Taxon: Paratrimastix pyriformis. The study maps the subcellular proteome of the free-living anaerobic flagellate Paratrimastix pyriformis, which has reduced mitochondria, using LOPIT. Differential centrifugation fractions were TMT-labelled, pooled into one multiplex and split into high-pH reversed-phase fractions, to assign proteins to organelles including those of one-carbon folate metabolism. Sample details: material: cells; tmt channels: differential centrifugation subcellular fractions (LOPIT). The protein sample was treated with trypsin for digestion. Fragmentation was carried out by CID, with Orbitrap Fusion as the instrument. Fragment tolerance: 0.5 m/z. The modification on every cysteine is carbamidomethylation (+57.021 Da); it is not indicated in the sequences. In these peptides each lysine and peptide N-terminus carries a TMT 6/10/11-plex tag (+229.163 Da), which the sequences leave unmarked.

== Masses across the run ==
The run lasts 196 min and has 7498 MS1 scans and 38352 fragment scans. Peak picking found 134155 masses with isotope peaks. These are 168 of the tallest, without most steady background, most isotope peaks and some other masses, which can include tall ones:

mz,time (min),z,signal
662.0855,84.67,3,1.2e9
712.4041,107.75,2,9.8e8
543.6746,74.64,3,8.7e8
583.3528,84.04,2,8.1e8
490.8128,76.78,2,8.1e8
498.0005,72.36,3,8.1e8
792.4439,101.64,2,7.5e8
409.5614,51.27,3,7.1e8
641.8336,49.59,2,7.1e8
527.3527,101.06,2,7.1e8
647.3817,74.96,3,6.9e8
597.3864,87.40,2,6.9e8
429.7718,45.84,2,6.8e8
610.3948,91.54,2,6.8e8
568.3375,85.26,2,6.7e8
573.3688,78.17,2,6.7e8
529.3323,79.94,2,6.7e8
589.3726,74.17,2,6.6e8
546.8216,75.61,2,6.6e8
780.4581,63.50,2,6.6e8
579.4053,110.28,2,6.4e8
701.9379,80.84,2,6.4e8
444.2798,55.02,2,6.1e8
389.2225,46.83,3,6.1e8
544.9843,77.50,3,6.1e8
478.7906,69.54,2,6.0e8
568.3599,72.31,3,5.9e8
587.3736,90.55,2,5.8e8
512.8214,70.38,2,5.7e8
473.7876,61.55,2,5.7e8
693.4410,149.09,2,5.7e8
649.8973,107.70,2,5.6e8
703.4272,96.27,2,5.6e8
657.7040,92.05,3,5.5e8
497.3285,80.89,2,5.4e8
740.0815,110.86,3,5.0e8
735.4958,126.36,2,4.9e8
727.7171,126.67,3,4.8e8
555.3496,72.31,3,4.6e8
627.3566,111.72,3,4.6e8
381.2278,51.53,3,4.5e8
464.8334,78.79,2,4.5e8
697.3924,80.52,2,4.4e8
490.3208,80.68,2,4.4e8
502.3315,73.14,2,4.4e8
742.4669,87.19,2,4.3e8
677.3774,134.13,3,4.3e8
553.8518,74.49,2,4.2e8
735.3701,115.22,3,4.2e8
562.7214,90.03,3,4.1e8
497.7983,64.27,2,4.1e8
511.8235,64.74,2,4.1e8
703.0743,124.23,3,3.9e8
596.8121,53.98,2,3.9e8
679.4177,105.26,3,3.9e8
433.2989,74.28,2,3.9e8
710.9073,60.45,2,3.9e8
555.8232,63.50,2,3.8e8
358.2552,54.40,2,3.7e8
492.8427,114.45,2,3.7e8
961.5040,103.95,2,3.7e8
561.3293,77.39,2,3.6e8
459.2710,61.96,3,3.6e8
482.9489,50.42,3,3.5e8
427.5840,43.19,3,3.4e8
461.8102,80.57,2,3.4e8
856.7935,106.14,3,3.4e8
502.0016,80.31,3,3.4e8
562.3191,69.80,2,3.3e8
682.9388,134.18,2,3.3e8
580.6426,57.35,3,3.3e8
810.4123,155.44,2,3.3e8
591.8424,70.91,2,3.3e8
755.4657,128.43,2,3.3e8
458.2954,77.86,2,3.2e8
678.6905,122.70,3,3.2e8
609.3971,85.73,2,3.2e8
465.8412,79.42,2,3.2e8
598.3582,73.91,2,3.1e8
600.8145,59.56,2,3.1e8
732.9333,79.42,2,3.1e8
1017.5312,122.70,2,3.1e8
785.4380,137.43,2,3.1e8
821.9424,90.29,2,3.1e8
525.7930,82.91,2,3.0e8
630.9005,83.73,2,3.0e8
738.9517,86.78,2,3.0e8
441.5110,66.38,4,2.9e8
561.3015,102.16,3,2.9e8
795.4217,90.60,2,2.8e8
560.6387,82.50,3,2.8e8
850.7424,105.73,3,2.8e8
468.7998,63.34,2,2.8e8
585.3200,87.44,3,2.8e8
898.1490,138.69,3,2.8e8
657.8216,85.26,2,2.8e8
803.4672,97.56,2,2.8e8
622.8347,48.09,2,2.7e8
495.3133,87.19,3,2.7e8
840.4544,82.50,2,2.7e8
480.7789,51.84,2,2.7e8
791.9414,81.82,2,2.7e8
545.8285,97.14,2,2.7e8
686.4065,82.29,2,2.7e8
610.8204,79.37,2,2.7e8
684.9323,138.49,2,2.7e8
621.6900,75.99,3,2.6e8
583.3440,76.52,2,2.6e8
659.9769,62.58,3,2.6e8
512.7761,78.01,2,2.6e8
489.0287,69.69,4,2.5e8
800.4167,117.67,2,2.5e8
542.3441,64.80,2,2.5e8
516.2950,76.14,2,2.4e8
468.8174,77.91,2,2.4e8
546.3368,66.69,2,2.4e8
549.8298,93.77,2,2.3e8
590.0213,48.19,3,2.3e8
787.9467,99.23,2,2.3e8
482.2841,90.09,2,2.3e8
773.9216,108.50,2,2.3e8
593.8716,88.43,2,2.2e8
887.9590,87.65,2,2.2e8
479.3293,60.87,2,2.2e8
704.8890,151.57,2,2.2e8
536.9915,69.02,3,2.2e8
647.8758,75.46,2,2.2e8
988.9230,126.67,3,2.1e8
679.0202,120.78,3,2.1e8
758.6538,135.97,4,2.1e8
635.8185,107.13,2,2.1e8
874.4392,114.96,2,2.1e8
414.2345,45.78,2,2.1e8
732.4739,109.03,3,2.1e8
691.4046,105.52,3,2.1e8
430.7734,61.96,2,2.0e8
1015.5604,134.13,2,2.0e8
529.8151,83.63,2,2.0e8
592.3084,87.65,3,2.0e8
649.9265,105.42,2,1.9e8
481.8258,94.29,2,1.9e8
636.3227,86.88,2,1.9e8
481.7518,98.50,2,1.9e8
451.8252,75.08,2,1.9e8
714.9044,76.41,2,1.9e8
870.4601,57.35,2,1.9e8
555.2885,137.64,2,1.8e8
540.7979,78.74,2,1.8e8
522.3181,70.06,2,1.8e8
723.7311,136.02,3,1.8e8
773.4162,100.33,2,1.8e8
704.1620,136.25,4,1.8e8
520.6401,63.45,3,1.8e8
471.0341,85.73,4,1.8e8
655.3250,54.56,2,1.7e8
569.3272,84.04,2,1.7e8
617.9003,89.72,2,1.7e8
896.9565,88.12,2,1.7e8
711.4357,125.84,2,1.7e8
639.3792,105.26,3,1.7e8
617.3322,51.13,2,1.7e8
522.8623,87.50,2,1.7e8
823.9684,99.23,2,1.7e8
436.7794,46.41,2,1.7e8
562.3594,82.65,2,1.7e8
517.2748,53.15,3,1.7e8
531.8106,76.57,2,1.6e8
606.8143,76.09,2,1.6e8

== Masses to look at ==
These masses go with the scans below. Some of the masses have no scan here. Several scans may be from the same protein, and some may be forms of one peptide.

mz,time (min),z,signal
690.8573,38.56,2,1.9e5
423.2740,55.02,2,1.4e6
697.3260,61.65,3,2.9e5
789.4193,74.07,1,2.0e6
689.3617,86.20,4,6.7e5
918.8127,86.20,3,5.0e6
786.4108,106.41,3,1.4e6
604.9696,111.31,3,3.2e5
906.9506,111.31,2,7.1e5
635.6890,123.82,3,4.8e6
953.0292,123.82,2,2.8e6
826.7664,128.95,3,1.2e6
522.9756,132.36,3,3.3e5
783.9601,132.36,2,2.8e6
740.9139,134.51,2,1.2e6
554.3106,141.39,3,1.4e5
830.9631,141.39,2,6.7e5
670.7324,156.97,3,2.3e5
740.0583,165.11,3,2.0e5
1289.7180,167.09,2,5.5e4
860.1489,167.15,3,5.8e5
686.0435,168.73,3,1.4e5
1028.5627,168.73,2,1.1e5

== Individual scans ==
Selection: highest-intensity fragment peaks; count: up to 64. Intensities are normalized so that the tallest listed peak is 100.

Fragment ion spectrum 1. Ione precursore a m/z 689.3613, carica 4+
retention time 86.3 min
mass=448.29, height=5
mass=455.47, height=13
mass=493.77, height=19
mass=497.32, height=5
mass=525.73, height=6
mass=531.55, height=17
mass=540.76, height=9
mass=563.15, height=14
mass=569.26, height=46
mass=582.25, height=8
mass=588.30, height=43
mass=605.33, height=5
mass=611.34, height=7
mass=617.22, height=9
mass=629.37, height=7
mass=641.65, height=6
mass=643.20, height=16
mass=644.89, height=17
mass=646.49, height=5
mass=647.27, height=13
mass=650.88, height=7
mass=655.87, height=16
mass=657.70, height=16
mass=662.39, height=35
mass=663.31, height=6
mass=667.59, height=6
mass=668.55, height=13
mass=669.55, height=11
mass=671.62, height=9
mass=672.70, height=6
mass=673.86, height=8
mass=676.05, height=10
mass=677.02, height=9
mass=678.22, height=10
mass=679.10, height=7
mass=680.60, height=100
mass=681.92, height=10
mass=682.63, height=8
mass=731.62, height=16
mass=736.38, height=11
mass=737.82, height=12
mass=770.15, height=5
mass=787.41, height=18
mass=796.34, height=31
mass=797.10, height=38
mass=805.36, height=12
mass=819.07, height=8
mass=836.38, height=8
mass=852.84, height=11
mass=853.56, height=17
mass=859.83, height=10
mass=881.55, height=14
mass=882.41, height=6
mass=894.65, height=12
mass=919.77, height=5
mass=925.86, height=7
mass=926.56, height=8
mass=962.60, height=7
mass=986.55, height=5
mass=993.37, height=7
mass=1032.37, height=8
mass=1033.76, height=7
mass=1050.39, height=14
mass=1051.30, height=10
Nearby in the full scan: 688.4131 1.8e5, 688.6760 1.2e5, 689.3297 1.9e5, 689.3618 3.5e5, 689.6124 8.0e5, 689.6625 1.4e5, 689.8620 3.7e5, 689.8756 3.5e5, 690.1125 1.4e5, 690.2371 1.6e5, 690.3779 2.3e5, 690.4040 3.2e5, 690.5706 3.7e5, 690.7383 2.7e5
Peptide matches: {"SGPRPVVSAETAPLLGSTNQDGTDR": "very likely, 90%"}
Source protein: Calcium-binding EF-hand family protein (PAPYR_10148, A0ABQ8U8A5)
Annotation: 448.29 y4, 497.32 y9²⁺, 525.73 y10²⁺, 540.76 b9²⁺, 563.15 y5, 605.33 b10²⁺, 655.87 b11²⁺, 787.41 b14-H2O²⁺ or y7-H2O, 796.34 b14²⁺, 805.36 y7, 852.84 b15²⁺, 881.55 b16²⁺, 993.37 y9, 1050.39 y10, 1051.30 y10+i

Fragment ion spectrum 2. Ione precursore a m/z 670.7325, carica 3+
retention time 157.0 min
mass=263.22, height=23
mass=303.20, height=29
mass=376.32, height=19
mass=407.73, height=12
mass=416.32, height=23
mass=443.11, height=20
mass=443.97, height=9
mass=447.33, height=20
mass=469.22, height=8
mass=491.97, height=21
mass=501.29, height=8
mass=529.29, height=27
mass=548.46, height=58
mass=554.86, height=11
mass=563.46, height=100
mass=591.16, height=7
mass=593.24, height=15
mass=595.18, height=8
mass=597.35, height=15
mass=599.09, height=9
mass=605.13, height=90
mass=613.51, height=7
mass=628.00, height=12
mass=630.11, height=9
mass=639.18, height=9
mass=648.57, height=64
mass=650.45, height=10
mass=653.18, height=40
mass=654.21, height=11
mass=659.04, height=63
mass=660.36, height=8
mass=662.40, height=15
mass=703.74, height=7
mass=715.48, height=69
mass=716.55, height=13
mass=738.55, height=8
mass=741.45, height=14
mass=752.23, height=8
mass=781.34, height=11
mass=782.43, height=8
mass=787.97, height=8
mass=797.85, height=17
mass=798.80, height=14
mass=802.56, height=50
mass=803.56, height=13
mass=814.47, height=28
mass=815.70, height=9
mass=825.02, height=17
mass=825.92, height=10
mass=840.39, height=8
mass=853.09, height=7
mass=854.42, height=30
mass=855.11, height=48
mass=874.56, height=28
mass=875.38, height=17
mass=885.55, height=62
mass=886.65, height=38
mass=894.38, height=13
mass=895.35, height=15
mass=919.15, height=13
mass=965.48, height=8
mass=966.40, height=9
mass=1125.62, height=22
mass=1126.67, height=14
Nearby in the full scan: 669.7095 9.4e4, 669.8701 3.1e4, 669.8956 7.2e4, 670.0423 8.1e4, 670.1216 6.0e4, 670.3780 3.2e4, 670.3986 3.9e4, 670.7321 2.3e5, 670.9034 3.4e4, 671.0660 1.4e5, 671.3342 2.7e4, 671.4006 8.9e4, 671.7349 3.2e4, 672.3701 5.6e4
Peptide matches: {"SALVDVAPLLSGELLQR": "near certain, 99%"}
Source protein: Vacuolar protein sorting-associated protein 13 (PAPYR_157, A0ABQ8UWH6)
Annotation: 303.20 y2, 416.32 y3, 491.97 b8²⁺, 501.29 b3, 529.29 y4, 548.46 b9²⁺, 563.46 y10²⁺, 599.09 y11²⁺, 605.13 b10²⁺, 648.57 y12²⁺ or b11²⁺, 715.48 y6 or b5, 741.45 b13²⁺, 802.56 y7, 803.56 y7+i, 814.47 b6, 854.42 b15²⁺, 885.55 b7, 886.65 b7+i, 1125.62 y10, 1126.67 y10+i

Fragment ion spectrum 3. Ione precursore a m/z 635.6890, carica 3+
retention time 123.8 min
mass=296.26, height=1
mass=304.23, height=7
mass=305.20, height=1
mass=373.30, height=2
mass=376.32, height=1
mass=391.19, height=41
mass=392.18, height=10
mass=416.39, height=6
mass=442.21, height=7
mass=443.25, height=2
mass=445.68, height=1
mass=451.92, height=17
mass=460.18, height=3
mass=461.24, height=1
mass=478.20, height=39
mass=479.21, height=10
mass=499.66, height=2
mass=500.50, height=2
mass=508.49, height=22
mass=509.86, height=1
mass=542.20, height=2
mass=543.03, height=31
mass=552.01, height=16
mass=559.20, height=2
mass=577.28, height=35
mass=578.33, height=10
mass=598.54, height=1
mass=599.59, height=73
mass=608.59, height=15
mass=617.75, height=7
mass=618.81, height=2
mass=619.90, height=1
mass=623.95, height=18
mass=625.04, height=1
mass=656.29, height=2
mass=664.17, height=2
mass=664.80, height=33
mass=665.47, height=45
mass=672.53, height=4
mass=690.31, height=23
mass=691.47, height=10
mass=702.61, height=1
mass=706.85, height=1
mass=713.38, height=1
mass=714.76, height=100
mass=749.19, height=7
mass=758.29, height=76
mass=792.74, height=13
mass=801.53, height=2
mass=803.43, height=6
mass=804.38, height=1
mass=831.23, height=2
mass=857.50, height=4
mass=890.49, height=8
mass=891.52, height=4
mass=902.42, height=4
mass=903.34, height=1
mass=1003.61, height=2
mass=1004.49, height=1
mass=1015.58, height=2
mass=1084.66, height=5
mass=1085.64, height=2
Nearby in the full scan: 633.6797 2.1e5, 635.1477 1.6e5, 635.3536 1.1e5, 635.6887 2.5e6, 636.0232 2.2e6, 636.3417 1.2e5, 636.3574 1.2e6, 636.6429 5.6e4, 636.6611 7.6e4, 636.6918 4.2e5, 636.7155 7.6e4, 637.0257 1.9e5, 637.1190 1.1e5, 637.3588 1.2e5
Peptide matches: {"VTSGQEALSLLVSSER": "near certain, 99%"}
Source protein: Cell division cycle protein 123 (PAPYR_4889, A0ABQ8UIP7)
Annotation: 304.23 y2, 373.30 y3-H2O, 391.19 y3, 392.18 y3+i, 451.92 b7²⁺, 460.18 y4-H2O, 461.24 y4-H2O+i, 478.20 y4, 479.21 y4+i, 508.49 b8²⁺, 543.03 b9-H2O²⁺, 552.01 b9²⁺, 559.20 y5-H2O, 577.28 y5, 578.33 y5+i, 599.59 b10-H2O²⁺, 608.59 b10²⁺, 664.80 b11²⁺, 690.31 y6, 691.47 y6+i, 714.76 b12²⁺, 758.29 b13²⁺, 792.74 b14-H2O²⁺, 803.43 y7, 804.38 y7+i, 890.49 y8, 891.52 y8+i, 902.42 b7, 903.34 b7+i, 1003.61 y9, 1004.49 y9+i, 1015.58 b8, 1084.66 b9-H2O, 1085.64 b9-H2O+i

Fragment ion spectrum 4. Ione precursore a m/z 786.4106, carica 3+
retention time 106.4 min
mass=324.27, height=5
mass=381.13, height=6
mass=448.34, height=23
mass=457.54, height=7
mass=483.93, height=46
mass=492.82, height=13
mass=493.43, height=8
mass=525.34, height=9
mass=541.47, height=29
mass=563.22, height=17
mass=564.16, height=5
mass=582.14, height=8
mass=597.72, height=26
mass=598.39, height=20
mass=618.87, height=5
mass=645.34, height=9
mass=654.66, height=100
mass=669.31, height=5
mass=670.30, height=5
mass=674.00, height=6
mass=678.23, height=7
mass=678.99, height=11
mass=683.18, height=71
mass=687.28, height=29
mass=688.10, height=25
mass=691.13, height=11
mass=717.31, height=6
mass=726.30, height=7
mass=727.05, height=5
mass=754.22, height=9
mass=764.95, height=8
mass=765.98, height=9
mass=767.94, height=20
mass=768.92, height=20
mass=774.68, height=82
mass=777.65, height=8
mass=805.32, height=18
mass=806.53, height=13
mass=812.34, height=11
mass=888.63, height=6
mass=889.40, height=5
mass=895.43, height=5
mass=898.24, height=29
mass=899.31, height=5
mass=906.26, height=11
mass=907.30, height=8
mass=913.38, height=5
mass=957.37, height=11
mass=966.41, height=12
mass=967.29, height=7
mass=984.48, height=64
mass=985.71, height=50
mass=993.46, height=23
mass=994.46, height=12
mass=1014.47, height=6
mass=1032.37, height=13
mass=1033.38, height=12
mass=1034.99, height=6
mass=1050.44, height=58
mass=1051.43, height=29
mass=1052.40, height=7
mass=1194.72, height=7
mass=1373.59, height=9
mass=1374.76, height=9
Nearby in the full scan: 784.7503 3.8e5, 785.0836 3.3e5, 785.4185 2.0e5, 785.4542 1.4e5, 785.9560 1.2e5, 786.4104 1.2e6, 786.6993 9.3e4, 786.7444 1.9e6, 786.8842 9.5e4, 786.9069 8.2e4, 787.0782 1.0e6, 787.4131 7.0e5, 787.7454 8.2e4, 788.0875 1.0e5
Compared with scan 1, the neutral mass is about 397.21 Da lighter. Recurring here: scan 1's y4, y5, y7, y9 and y10. Shifted by that mass, divided by the ion's charge: scan 1's b14²⁺ to 597.72 (b10²⁺ here), b15²⁺ to 654.66 (b11²⁺ here), b16²⁺ to 683.18 (b12²⁺ here).
Peptide matches: {"PVVSAETAPLLGSTNQDGTDR": "near certain, 99%"}
Source protein: Calcium-binding EF-hand family protein (PAPYR_10148, A0ABQ8U8A5)
Annotation: 448.34 y4, 492.82 b8²⁺, 525.34 b3, 541.47 b9²⁺, 563.22 y5, 564.16 y5+i, 582.14 y11²⁺, 597.72 b10²⁺, 645.34 b11-H2O²⁺, 654.66 b11²⁺, 674.00 b12-H2O²⁺, 683.18 b12²⁺, 687.28 y13²⁺, 691.13 y6, 717.31 b13-H2O²⁺, 726.30 b13²⁺, 767.94 b14-H2O²⁺, 805.32 y7, 812.34 b6, 895.43 b7-H2O, 898.24 b16²⁺, 906.26 y8, 907.30 y8+i, 913.38 b7, 966.41 y19²⁺ or b8-H2O, 984.48 b8 or b18²⁺, 993.46 y9, 994.46 y9+i, 1050.44 y10, 1051.43 y10+i, 1194.72 b10, 1373.59 y13, 1374.76 y13+i

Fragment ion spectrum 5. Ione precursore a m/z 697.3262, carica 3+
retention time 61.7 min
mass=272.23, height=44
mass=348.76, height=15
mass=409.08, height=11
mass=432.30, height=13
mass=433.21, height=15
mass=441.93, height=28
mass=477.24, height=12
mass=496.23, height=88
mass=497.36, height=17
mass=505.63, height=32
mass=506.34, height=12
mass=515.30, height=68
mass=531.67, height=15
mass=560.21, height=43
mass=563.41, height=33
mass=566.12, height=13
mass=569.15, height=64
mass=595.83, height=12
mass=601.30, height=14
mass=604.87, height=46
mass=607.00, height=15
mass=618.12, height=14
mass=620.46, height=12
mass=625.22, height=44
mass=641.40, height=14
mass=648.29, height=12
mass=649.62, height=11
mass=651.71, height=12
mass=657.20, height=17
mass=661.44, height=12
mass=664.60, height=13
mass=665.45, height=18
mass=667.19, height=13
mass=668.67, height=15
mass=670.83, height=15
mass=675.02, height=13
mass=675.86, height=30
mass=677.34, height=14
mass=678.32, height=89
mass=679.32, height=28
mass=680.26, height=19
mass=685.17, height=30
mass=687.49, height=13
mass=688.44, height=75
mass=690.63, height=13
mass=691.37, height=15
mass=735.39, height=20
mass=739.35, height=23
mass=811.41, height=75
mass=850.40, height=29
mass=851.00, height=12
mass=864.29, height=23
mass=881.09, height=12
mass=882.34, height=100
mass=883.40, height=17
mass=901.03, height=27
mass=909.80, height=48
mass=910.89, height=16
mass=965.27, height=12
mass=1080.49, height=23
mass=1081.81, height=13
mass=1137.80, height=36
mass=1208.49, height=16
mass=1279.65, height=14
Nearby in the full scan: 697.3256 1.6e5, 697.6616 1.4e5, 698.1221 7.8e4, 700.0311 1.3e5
Peptide matches: {"VSVYGDDDGAADAESHPR": "near certain, 99%"}
Source protein: Vacuolar protein sorting-associated protein 13 (PAPYR_157, A0ABQ8UWH6)
Annotation: 272.23 y2, 348.76 y6²⁺, 409.08 y3, 477.24 y9²⁺, 496.23 y4, 497.36 y4+i, 505.63 y10²⁺, 515.30 b3, 560.21 b9-H2O²⁺, 563.41 y11²⁺, 569.15 b9²⁺, 595.83 b10-H2O²⁺, 604.87 b10²⁺, 625.22 y5, 678.32 b4 or y13²⁺, 691.37 precursor-H2O³⁺, 735.39 b5, 811.41 y7, 850.40 b6, 882.34 y8, 883.40 y8+i, 901.03 b16-H2O²⁺, 909.80 b16²⁺, 1080.49 b8, 1208.49 b10, 1279.65 b11

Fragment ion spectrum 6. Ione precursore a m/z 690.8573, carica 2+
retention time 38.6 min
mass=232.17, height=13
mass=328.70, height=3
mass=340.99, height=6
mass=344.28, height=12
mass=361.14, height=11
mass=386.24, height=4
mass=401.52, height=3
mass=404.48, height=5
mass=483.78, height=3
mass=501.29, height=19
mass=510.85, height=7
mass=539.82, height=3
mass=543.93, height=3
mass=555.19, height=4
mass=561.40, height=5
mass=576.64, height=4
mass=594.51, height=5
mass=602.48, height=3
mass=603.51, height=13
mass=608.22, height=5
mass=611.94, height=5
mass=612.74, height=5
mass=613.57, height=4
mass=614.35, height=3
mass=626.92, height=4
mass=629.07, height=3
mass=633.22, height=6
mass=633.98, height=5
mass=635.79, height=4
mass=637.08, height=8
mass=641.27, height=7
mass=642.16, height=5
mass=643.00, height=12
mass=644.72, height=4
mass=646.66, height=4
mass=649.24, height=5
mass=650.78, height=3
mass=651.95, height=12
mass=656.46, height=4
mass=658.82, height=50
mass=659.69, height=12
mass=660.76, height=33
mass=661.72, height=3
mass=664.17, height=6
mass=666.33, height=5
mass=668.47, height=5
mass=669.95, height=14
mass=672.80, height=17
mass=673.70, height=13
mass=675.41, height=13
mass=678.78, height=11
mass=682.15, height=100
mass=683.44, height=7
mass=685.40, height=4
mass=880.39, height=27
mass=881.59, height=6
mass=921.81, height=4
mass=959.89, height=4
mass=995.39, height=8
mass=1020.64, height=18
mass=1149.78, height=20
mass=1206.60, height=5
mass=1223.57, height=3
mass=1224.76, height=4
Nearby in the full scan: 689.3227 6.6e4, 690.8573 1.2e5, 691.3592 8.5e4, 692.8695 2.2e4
Peptide matches: {"RDYGVAEEGR": "near certain, 99%"}
Source protein: Calcium-binding EF-hand family protein (PAPYR_10148, A0ABQ8U8A5)
Annotation: 232.17 y2, 361.14 y3, 386.24 b1, 501.29 b2, 561.40 y5, 682.15 precursor-H2O²⁺, 880.39 y8, 881.59 y8+i, 995.39 y9, 1020.64 b7, 1206.60 b9

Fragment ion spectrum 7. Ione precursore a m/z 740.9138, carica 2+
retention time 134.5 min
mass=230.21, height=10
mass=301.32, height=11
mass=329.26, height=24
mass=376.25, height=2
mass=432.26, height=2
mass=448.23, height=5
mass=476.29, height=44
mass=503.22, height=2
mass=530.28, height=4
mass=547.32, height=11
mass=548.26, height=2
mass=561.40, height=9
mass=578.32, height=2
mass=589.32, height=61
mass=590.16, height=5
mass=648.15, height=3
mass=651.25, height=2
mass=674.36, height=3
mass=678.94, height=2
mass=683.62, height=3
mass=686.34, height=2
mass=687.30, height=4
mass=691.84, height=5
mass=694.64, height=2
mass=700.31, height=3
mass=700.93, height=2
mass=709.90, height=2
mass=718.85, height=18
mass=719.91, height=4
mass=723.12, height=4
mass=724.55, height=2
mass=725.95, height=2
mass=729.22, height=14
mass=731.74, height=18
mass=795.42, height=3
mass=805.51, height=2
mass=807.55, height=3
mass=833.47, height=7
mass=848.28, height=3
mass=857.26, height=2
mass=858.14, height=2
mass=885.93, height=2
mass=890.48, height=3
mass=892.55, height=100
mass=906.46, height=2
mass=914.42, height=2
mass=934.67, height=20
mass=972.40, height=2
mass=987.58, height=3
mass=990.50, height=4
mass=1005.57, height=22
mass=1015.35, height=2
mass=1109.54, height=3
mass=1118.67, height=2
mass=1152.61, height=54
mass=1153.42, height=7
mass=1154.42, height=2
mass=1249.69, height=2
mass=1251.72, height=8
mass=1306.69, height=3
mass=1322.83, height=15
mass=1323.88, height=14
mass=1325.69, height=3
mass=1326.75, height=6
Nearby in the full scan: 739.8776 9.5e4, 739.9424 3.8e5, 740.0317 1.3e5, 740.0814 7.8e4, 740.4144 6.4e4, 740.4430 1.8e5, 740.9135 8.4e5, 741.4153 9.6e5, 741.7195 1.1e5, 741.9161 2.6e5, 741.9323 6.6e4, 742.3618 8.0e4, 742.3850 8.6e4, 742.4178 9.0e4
Peptide matches: {"VFLPFTPSMGR": "near certain, 99%"}
Source protein: Cell division cycle protein 123 (PAPYR_4889, A0ABQ8UIP7)
Annotation: 301.32 a1, 329.26 b1, 432.26 y4-H2O, 476.29 b2, 530.28 y5-NH3, 547.32 y5, 548.26 y5+i, 561.40 a3, 589.32 b3, 590.16 b3+i, 686.34 b4, 731.74 precursor-H2O²⁺, 795.42 y7, 805.51 a5, 833.47 b5, 892.55 y8, 934.67 b6, 987.58 y9-H2O, 1005.57 y9, 1118.67 b8, 1152.61 y10, 1153.42 y10+i, 1249.69 b9, 1306.69 b10

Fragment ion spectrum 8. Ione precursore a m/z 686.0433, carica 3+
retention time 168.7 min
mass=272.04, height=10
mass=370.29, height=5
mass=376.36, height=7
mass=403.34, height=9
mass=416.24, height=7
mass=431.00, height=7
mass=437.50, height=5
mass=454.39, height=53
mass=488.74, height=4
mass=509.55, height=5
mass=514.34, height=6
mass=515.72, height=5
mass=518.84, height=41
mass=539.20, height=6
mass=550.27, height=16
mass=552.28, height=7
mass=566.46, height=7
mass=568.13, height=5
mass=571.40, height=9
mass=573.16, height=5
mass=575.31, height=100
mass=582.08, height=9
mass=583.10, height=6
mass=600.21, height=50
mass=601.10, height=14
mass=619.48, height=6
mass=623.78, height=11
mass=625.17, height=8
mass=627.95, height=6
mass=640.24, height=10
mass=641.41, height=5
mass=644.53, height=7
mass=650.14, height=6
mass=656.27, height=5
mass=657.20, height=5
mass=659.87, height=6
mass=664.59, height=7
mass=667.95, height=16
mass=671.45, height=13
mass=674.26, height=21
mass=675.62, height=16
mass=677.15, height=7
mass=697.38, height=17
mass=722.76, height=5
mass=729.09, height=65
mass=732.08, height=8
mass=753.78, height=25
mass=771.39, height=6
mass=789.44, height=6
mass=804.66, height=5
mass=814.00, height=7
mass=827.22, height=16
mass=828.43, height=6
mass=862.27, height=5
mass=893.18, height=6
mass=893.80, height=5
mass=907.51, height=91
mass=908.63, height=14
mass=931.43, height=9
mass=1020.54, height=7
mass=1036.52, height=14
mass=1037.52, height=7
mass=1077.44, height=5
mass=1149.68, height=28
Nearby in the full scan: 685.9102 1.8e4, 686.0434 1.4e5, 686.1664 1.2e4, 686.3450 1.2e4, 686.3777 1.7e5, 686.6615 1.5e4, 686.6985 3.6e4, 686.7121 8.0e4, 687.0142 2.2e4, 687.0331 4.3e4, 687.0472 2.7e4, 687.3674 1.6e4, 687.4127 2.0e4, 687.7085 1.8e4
Peptide matches: {"GEPSPPLELPLFFMPR": "near certain, 99%"}
Source protein: Protein kinase domain-containing protein (PAPYR_5088, A0ABQ8UKT2)
Annotation: 272.04 y2, 403.34 y3, 416.24 b2, 454.39 y7²⁺ or b7²⁺, 518.84 b8²⁺, 550.27 y4, 575.31 y9²⁺ or b9²⁺, 600.21 b4, 601.10 b4+i, 623.78 b10²⁺, 671.45 b11-H2O²⁺ or y11-H2O²⁺, 697.38 y5 or b5, 729.09 y12²⁺, 753.78 b12²⁺, 893.18 b14²⁺, 907.51 y7 or b7, 1020.54 y8, 1036.52 b8, 1037.52 b8+i, 1149.68 b9 or y9

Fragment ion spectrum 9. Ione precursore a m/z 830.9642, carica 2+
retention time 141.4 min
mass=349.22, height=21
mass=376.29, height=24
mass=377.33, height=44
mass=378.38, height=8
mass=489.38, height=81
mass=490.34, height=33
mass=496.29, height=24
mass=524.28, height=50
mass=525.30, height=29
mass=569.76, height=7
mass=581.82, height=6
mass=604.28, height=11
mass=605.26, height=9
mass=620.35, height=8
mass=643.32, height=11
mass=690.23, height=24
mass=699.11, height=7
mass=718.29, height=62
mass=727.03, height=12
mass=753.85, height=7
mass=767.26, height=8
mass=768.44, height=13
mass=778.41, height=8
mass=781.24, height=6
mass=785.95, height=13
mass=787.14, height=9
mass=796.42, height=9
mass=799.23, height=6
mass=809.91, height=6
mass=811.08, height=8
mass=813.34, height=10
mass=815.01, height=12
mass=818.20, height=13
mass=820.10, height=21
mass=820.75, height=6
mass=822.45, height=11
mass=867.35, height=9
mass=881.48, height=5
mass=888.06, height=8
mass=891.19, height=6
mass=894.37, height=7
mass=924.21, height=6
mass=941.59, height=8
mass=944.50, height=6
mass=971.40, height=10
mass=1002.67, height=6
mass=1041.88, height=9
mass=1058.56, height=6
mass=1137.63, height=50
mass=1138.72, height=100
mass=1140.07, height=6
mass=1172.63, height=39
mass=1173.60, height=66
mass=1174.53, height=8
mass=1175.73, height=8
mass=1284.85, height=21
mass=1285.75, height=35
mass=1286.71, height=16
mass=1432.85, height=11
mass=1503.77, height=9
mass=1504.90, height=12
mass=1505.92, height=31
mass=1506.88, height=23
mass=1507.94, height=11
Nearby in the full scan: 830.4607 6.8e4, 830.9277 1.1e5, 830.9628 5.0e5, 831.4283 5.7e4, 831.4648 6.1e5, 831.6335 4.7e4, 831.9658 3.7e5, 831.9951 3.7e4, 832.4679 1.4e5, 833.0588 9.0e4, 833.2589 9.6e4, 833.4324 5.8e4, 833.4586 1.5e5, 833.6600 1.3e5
Peptide matches: {"FFPCIYDLK": "near certain, 99%"}
Source protein: poly(A)-specific ribonuclease (PAPYR_7742, A0ABQ8UDQ9)
Annotation: 349.22 a1, 376.29 y1, 377.33 b1, 378.38 b1+i, 489.38 y2, 490.34 y2+i, 496.29 a2, 524.28 b2, 604.28 y3, 894.37 b5, 1137.63 y7, 1172.63 b7, 1284.85 y8, 1285.75 b8, 1286.71 b8+i

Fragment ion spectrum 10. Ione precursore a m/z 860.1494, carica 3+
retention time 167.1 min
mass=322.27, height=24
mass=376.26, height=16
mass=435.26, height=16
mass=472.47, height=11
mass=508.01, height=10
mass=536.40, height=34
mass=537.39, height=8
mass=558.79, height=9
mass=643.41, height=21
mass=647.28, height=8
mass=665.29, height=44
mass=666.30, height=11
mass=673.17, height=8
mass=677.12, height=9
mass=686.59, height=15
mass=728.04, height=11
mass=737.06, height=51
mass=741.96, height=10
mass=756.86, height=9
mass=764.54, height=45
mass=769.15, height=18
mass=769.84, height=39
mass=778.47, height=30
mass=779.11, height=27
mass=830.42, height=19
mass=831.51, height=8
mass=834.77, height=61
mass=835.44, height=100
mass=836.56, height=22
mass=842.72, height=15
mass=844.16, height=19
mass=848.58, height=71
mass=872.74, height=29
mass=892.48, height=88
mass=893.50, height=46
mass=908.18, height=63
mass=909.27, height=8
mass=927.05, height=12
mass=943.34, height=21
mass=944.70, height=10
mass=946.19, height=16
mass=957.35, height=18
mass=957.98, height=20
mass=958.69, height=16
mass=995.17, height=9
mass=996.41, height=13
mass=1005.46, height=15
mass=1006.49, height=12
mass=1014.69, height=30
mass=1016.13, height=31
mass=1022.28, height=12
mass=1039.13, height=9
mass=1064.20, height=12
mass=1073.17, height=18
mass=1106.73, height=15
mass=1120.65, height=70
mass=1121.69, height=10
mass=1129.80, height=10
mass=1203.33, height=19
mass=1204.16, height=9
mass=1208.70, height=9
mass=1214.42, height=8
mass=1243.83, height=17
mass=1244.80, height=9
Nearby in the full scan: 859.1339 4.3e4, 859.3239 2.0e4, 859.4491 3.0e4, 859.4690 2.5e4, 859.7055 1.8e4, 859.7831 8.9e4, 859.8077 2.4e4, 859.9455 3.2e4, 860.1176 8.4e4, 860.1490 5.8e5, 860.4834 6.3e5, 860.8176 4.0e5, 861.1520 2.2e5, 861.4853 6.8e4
Peptide matches: {"ILSTADLATQQTTLGAVETLFR": "near certain, 99%"}
Source protein: Polymerase nucleotidyl transferase domain-containing protein (PAPYR_5830, A0ABQ8UGQ6)
Annotation: 322.27 y2, 435.26 y3, 536.40 y4, 537.39 y4+i, 647.28 y5-H2O, 665.29 y5, 666.30 y5+i, 686.59 b11²⁺, 728.04 b12-H2O²⁺, 737.06 b12²⁺, 764.54 y6, 778.47 b13-H2O²⁺, 830.42 b6, 831.51 b6+i, 835.44 y7, 836.56 y7+i, 844.16 b14²⁺, 872.74 b15²⁺, 892.48 y8, 893.50 y8+i, 908.18 b16²⁺, 957.98 b17²⁺, 1005.46 y9, 1006.49 y9+i, 1014.69 b8, 1022.28 b18²⁺, 1106.73 y10, 1243.83 b10, 1244.80 b10+i

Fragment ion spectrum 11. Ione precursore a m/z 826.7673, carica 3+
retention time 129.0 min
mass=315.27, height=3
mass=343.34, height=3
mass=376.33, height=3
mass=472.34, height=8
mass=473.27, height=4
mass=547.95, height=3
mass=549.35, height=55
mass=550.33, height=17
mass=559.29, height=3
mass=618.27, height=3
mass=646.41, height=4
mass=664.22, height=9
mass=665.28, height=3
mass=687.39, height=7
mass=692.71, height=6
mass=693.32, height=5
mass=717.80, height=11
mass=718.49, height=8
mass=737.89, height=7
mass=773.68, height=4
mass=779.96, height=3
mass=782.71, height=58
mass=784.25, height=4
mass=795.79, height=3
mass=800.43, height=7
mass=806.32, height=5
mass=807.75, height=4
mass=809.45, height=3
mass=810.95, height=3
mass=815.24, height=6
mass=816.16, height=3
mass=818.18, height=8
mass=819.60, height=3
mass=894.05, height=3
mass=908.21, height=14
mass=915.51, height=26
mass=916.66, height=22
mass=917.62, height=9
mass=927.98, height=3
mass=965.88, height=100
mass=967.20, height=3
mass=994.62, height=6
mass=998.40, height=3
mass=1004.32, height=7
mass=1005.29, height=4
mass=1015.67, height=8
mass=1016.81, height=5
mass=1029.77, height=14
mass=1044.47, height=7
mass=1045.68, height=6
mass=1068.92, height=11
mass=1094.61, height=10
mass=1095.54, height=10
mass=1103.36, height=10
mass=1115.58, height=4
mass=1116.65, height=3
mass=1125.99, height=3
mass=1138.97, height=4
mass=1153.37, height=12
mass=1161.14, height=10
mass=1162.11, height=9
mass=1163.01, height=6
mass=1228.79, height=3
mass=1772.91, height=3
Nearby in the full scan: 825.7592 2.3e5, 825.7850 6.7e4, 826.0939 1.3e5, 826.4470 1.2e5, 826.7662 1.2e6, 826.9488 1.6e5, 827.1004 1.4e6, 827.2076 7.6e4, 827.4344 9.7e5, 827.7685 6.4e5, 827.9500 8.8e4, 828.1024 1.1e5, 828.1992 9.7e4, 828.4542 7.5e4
Peptide matches: {"LESQLDEAIRPFGEN(+0.98)GAFVR": "near certain, 98%"}
Source protein: Cell division cycle protein 123 (PAPYR_4889, A0ABQ8UIP7)
Annotation: 315.27 a1, 343.34 b1, 472.34 b2, 547.95 y10²⁺, 549.35 y5, 550.33 y5+i, 559.29 b3, 646.41 y6-H2O, 664.22 y6, 665.28 y6+i, 687.39 b4, 717.80 y13²⁺, 782.71 y14²⁺, 800.43 b5, 815.24 b12²⁺, 908.21 b14²⁺, 915.51 b6, 965.88 b15²⁺, 1029.77 b17²⁺, 1044.47 b7, 1068.92 y19²⁺, 1094.61 y10, 1103.36 b18²⁺, 1115.58 b8, 1116.65 b8+i, 1228.79 b9

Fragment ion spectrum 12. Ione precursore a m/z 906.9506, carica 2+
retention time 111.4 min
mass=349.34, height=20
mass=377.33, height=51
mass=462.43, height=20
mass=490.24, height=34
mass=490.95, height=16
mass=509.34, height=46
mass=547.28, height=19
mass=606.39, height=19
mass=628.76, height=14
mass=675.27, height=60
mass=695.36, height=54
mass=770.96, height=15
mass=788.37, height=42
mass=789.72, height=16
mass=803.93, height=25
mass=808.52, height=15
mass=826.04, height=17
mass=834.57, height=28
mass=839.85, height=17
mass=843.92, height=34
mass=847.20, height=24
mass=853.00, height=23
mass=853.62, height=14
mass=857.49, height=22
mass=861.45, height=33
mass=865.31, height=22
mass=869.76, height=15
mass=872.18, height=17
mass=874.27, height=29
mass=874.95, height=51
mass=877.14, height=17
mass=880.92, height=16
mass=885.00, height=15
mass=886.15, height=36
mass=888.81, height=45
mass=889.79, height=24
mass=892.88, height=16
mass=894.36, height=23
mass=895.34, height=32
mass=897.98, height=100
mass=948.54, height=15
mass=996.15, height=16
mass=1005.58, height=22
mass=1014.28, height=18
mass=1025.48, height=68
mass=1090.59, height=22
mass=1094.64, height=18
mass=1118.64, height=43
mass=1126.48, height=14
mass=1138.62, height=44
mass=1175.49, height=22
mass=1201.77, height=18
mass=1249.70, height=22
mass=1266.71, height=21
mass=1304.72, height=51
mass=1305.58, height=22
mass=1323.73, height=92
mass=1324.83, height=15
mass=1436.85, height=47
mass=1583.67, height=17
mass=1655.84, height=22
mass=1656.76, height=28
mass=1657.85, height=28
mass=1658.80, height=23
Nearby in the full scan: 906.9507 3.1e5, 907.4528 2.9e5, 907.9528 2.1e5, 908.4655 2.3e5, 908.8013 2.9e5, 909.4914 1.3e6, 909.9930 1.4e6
Peptide matches: {"FLGQICGLGECSSR": "near certain, 99%"}
Source protein: poly(A)-specific ribonuclease (PAPYR_7742, A0ABQ8UDQ9)
Annotation: 349.34 y3 or a1, 377.33 b1, 462.43 a2, 490.24 b2, 509.34 y4, 547.28 b3, 675.27 b4, 695.36 y6, 788.37 b5, 808.52 y7, 865.31 y8, 897.98 precursor-H2O²⁺, 948.54 b6, 1005.58 b7, 1025.48 y9, 1118.64 b8, 1138.62 y10, 1266.71 y11, 1304.72 b10, 1305.58 b10+i, 1323.73 y12, 1324.83 y12+i, 1436.85 y13

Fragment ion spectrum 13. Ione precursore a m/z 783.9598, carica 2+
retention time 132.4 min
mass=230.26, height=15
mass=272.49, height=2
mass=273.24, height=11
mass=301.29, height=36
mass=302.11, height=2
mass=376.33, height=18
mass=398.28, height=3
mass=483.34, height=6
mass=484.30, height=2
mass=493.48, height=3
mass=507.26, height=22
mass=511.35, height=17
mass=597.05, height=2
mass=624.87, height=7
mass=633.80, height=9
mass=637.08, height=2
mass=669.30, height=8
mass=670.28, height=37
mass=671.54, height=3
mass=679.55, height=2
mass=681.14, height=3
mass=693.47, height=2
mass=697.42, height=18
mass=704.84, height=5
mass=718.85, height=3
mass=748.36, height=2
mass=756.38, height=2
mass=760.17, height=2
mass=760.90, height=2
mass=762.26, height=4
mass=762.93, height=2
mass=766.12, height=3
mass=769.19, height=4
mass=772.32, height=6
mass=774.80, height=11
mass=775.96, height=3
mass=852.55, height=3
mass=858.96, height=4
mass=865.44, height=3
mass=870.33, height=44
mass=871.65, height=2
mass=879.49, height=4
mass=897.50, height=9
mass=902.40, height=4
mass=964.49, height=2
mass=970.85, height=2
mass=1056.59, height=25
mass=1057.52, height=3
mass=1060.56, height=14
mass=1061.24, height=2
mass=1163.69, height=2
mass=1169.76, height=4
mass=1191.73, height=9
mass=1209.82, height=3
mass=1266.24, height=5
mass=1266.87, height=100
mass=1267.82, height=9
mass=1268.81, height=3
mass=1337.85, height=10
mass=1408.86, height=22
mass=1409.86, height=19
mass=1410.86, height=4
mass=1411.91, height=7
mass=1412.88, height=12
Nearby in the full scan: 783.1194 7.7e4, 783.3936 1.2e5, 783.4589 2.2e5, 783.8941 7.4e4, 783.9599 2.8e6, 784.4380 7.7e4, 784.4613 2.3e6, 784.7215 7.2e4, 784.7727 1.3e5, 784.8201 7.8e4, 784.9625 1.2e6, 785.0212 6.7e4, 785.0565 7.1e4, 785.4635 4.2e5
Peptide matches: {"APLWSLYMK": "near certain, 99%"}
Source protein: Cell division cycle protein 123 (PAPYR_4889, A0ABQ8UIP7)
Annotation: 273.24 a1, 301.29 b1, 376.33 y1, 398.28 b2, 483.34 a3, 493.48 b3-H2O, 507.26 y2, 511.35 b3, 633.80 y8²⁺, 670.28 y3, 679.55 b4-H2O, 697.42 b4, 756.38 a5, 774.80 precursor-H2O²⁺, 852.55 y5-H2O, 870.33 y5, 879.49 b6-H2O, 897.50 b6, 1056.59 y6, 1057.52 y6+i, 1060.56 b7, 1163.69 a8, 1169.76 y7, 1191.73 b8, 1266.87 y8, 1267.82 y8+i

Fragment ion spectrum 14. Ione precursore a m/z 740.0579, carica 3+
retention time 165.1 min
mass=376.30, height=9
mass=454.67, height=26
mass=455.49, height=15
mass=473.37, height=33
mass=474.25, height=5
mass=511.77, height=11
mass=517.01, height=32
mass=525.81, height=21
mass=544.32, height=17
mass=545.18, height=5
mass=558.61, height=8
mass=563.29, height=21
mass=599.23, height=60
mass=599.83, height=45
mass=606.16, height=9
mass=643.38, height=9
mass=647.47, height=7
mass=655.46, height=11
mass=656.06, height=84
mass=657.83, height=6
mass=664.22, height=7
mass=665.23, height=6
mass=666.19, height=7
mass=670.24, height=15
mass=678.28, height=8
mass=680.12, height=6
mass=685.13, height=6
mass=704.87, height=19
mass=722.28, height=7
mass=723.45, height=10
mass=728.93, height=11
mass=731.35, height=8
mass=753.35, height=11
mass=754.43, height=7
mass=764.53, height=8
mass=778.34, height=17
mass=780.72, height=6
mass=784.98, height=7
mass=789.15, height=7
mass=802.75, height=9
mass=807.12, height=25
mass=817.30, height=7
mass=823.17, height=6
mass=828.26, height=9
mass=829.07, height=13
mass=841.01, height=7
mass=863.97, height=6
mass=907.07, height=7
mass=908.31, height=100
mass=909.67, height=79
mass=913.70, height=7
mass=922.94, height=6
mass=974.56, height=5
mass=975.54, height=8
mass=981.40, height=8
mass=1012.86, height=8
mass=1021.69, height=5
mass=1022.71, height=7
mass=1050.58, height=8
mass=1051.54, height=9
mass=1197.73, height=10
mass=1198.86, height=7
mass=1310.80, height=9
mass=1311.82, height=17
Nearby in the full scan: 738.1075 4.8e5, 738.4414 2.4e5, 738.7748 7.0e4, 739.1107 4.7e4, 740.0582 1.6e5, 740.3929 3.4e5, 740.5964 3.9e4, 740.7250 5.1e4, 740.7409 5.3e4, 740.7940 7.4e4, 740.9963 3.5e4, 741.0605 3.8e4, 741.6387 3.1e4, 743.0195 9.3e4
Peptide matches: {"QFTFPTVFLPFTPSM(+15.99)GR": "near certain, 99%"}
Source protein: Cell division cycle protein 123 (PAPYR_4889, A0ABQ8UIP7)
Annotation: 454.67 y8²⁺, 525.81 b7²⁺, 563.29 y5, 599.23 b8²⁺, 606.16 b3, 656.06 b9²⁺, 664.22 y6, 685.13 y12²⁺, 704.87 b10²⁺, 753.35 b4, 754.43 b4+i, 778.34 b11²⁺, 807.12 y14²⁺, 828.26 b12²⁺, 908.31 y8, 1021.69 y9, 1050.58 b7, 1197.73 b8, 1198.86 b8+i, 1310.80 b9

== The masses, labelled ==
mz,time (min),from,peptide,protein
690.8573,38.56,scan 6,RDYGVAEEGR,Calcium-binding EF-hand family protein (A0ABQ8U8A5)
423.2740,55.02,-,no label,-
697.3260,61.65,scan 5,VSVYGDDDGAADAESHPR,Vacuolar protein sorting-associated protein 13 (A0ABQ8UWH6)
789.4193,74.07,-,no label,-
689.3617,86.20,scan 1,SGPRPVVSAETAPLLGSTNQDGTDR,Calcium-binding EF-hand family protein (A0ABQ8U8A5)
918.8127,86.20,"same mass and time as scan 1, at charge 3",SGPRPVVSAETAPLLGSTNQDGTDR,Calcium-binding EF-hand family protein (A0ABQ8U8A5)
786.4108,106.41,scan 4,PVVSAETAPLLGSTNQDGTDR,Calcium-binding EF-hand family protein (A0ABQ8U8A5)
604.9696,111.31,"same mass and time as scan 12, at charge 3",FLGQICGLGECSSR,poly(A)-specific ribonuclease (A0ABQ8UDQ9)
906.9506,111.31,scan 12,FLGQICGLGECSSR,poly(A)-specific ribonuclease (A0ABQ8UDQ9)
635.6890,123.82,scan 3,VTSGQEALSLLVSSER,Cell division cycle protein 123 (A0ABQ8UIP7)
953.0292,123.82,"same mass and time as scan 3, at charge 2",VTSGQEALSLLVSSER,Cell division cycle protein 123 (A0ABQ8UIP7)
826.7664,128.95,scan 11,LESQLDEAIRPFGEN(+0.98)GAFVR,Cell division cycle protein 123 (A0ABQ8UIP7)
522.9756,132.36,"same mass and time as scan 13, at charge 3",APLWSLYMK,Cell division cycle protein 123 (A0ABQ8UIP7)
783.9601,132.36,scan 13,APLWSLYMK,Cell division cycle protein 123 (A0ABQ8UIP7)
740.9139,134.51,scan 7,VFLPFTPSMGR,Cell division cycle protein 123 (A0ABQ8UIP7)
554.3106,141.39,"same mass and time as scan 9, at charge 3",FFPCIYDLK,poly(A)-specific ribonuclease (A0ABQ8UDQ9)
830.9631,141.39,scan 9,FFPCIYDLK,poly(A)-specific ribonuclease (A0ABQ8UDQ9)
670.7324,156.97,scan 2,SALVDVAPLLSGELLQR,Vacuolar protein sorting-associated protein 13 (A0ABQ8UWH6)
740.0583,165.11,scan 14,QFTFPTVFLPFTPSM(+15.99)GR,Cell division cycle protein 123 (A0ABQ8UIP7)
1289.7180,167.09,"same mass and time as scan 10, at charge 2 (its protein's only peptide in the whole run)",ILSTADLATQQTTLGAVETLFR,Polymerase nucleotidyl transferase domain-containing protein (A0ABQ8UGQ6) (rests on one peptide)
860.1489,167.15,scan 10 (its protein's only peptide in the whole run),ILSTADLATQQTTLGAVETLFR,Polymerase nucleotidyl transferase domain-containing protein (A0ABQ8UGQ6) (rests on one peptide)
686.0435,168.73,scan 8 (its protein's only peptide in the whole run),GEPSPPLELPLFFMPR,Protein kinase domain-containing protein (A0ABQ8UKT2) (rests on one peptide)
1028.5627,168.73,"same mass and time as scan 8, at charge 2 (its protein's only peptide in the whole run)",GEPSPPLELPLFFMPR,Protein kinase domain-containing protein (A0ABQ8UKT2) (rests on one peptide)

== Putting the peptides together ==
- Scans 1, 4 and 6: 3 peptides of Calcium-binding EF-hand family protein (PAPYR_10148, A0ABQ8U8A5). These scans cover residues 247-271 and 311-320 of its 504 residues.
- Scans 2 and 5: 2 peptides of Vacuolar protein sorting-associated protein 13 (PAPYR_157, A0ABQ8UWH6). These scans cover residues 2121-2137 and 4973-4990 of its 5863 residues.
- Scans 3, 7, 11, 13 and 14: 5 peptides of Cell division cycle protein 123 (PAPYR_4889, A0ABQ8UIP7). These scans cover residues 23-39, 66-85, 140-155 and 342-350 of its 401 residues.
- Scans 9 and 12: 2 peptides of poly(A)-specific ribonuclease (PAPYR_7742, A0ABQ8UDQ9). These scans cover residues 537-545 and 599-612 of its 651 residues.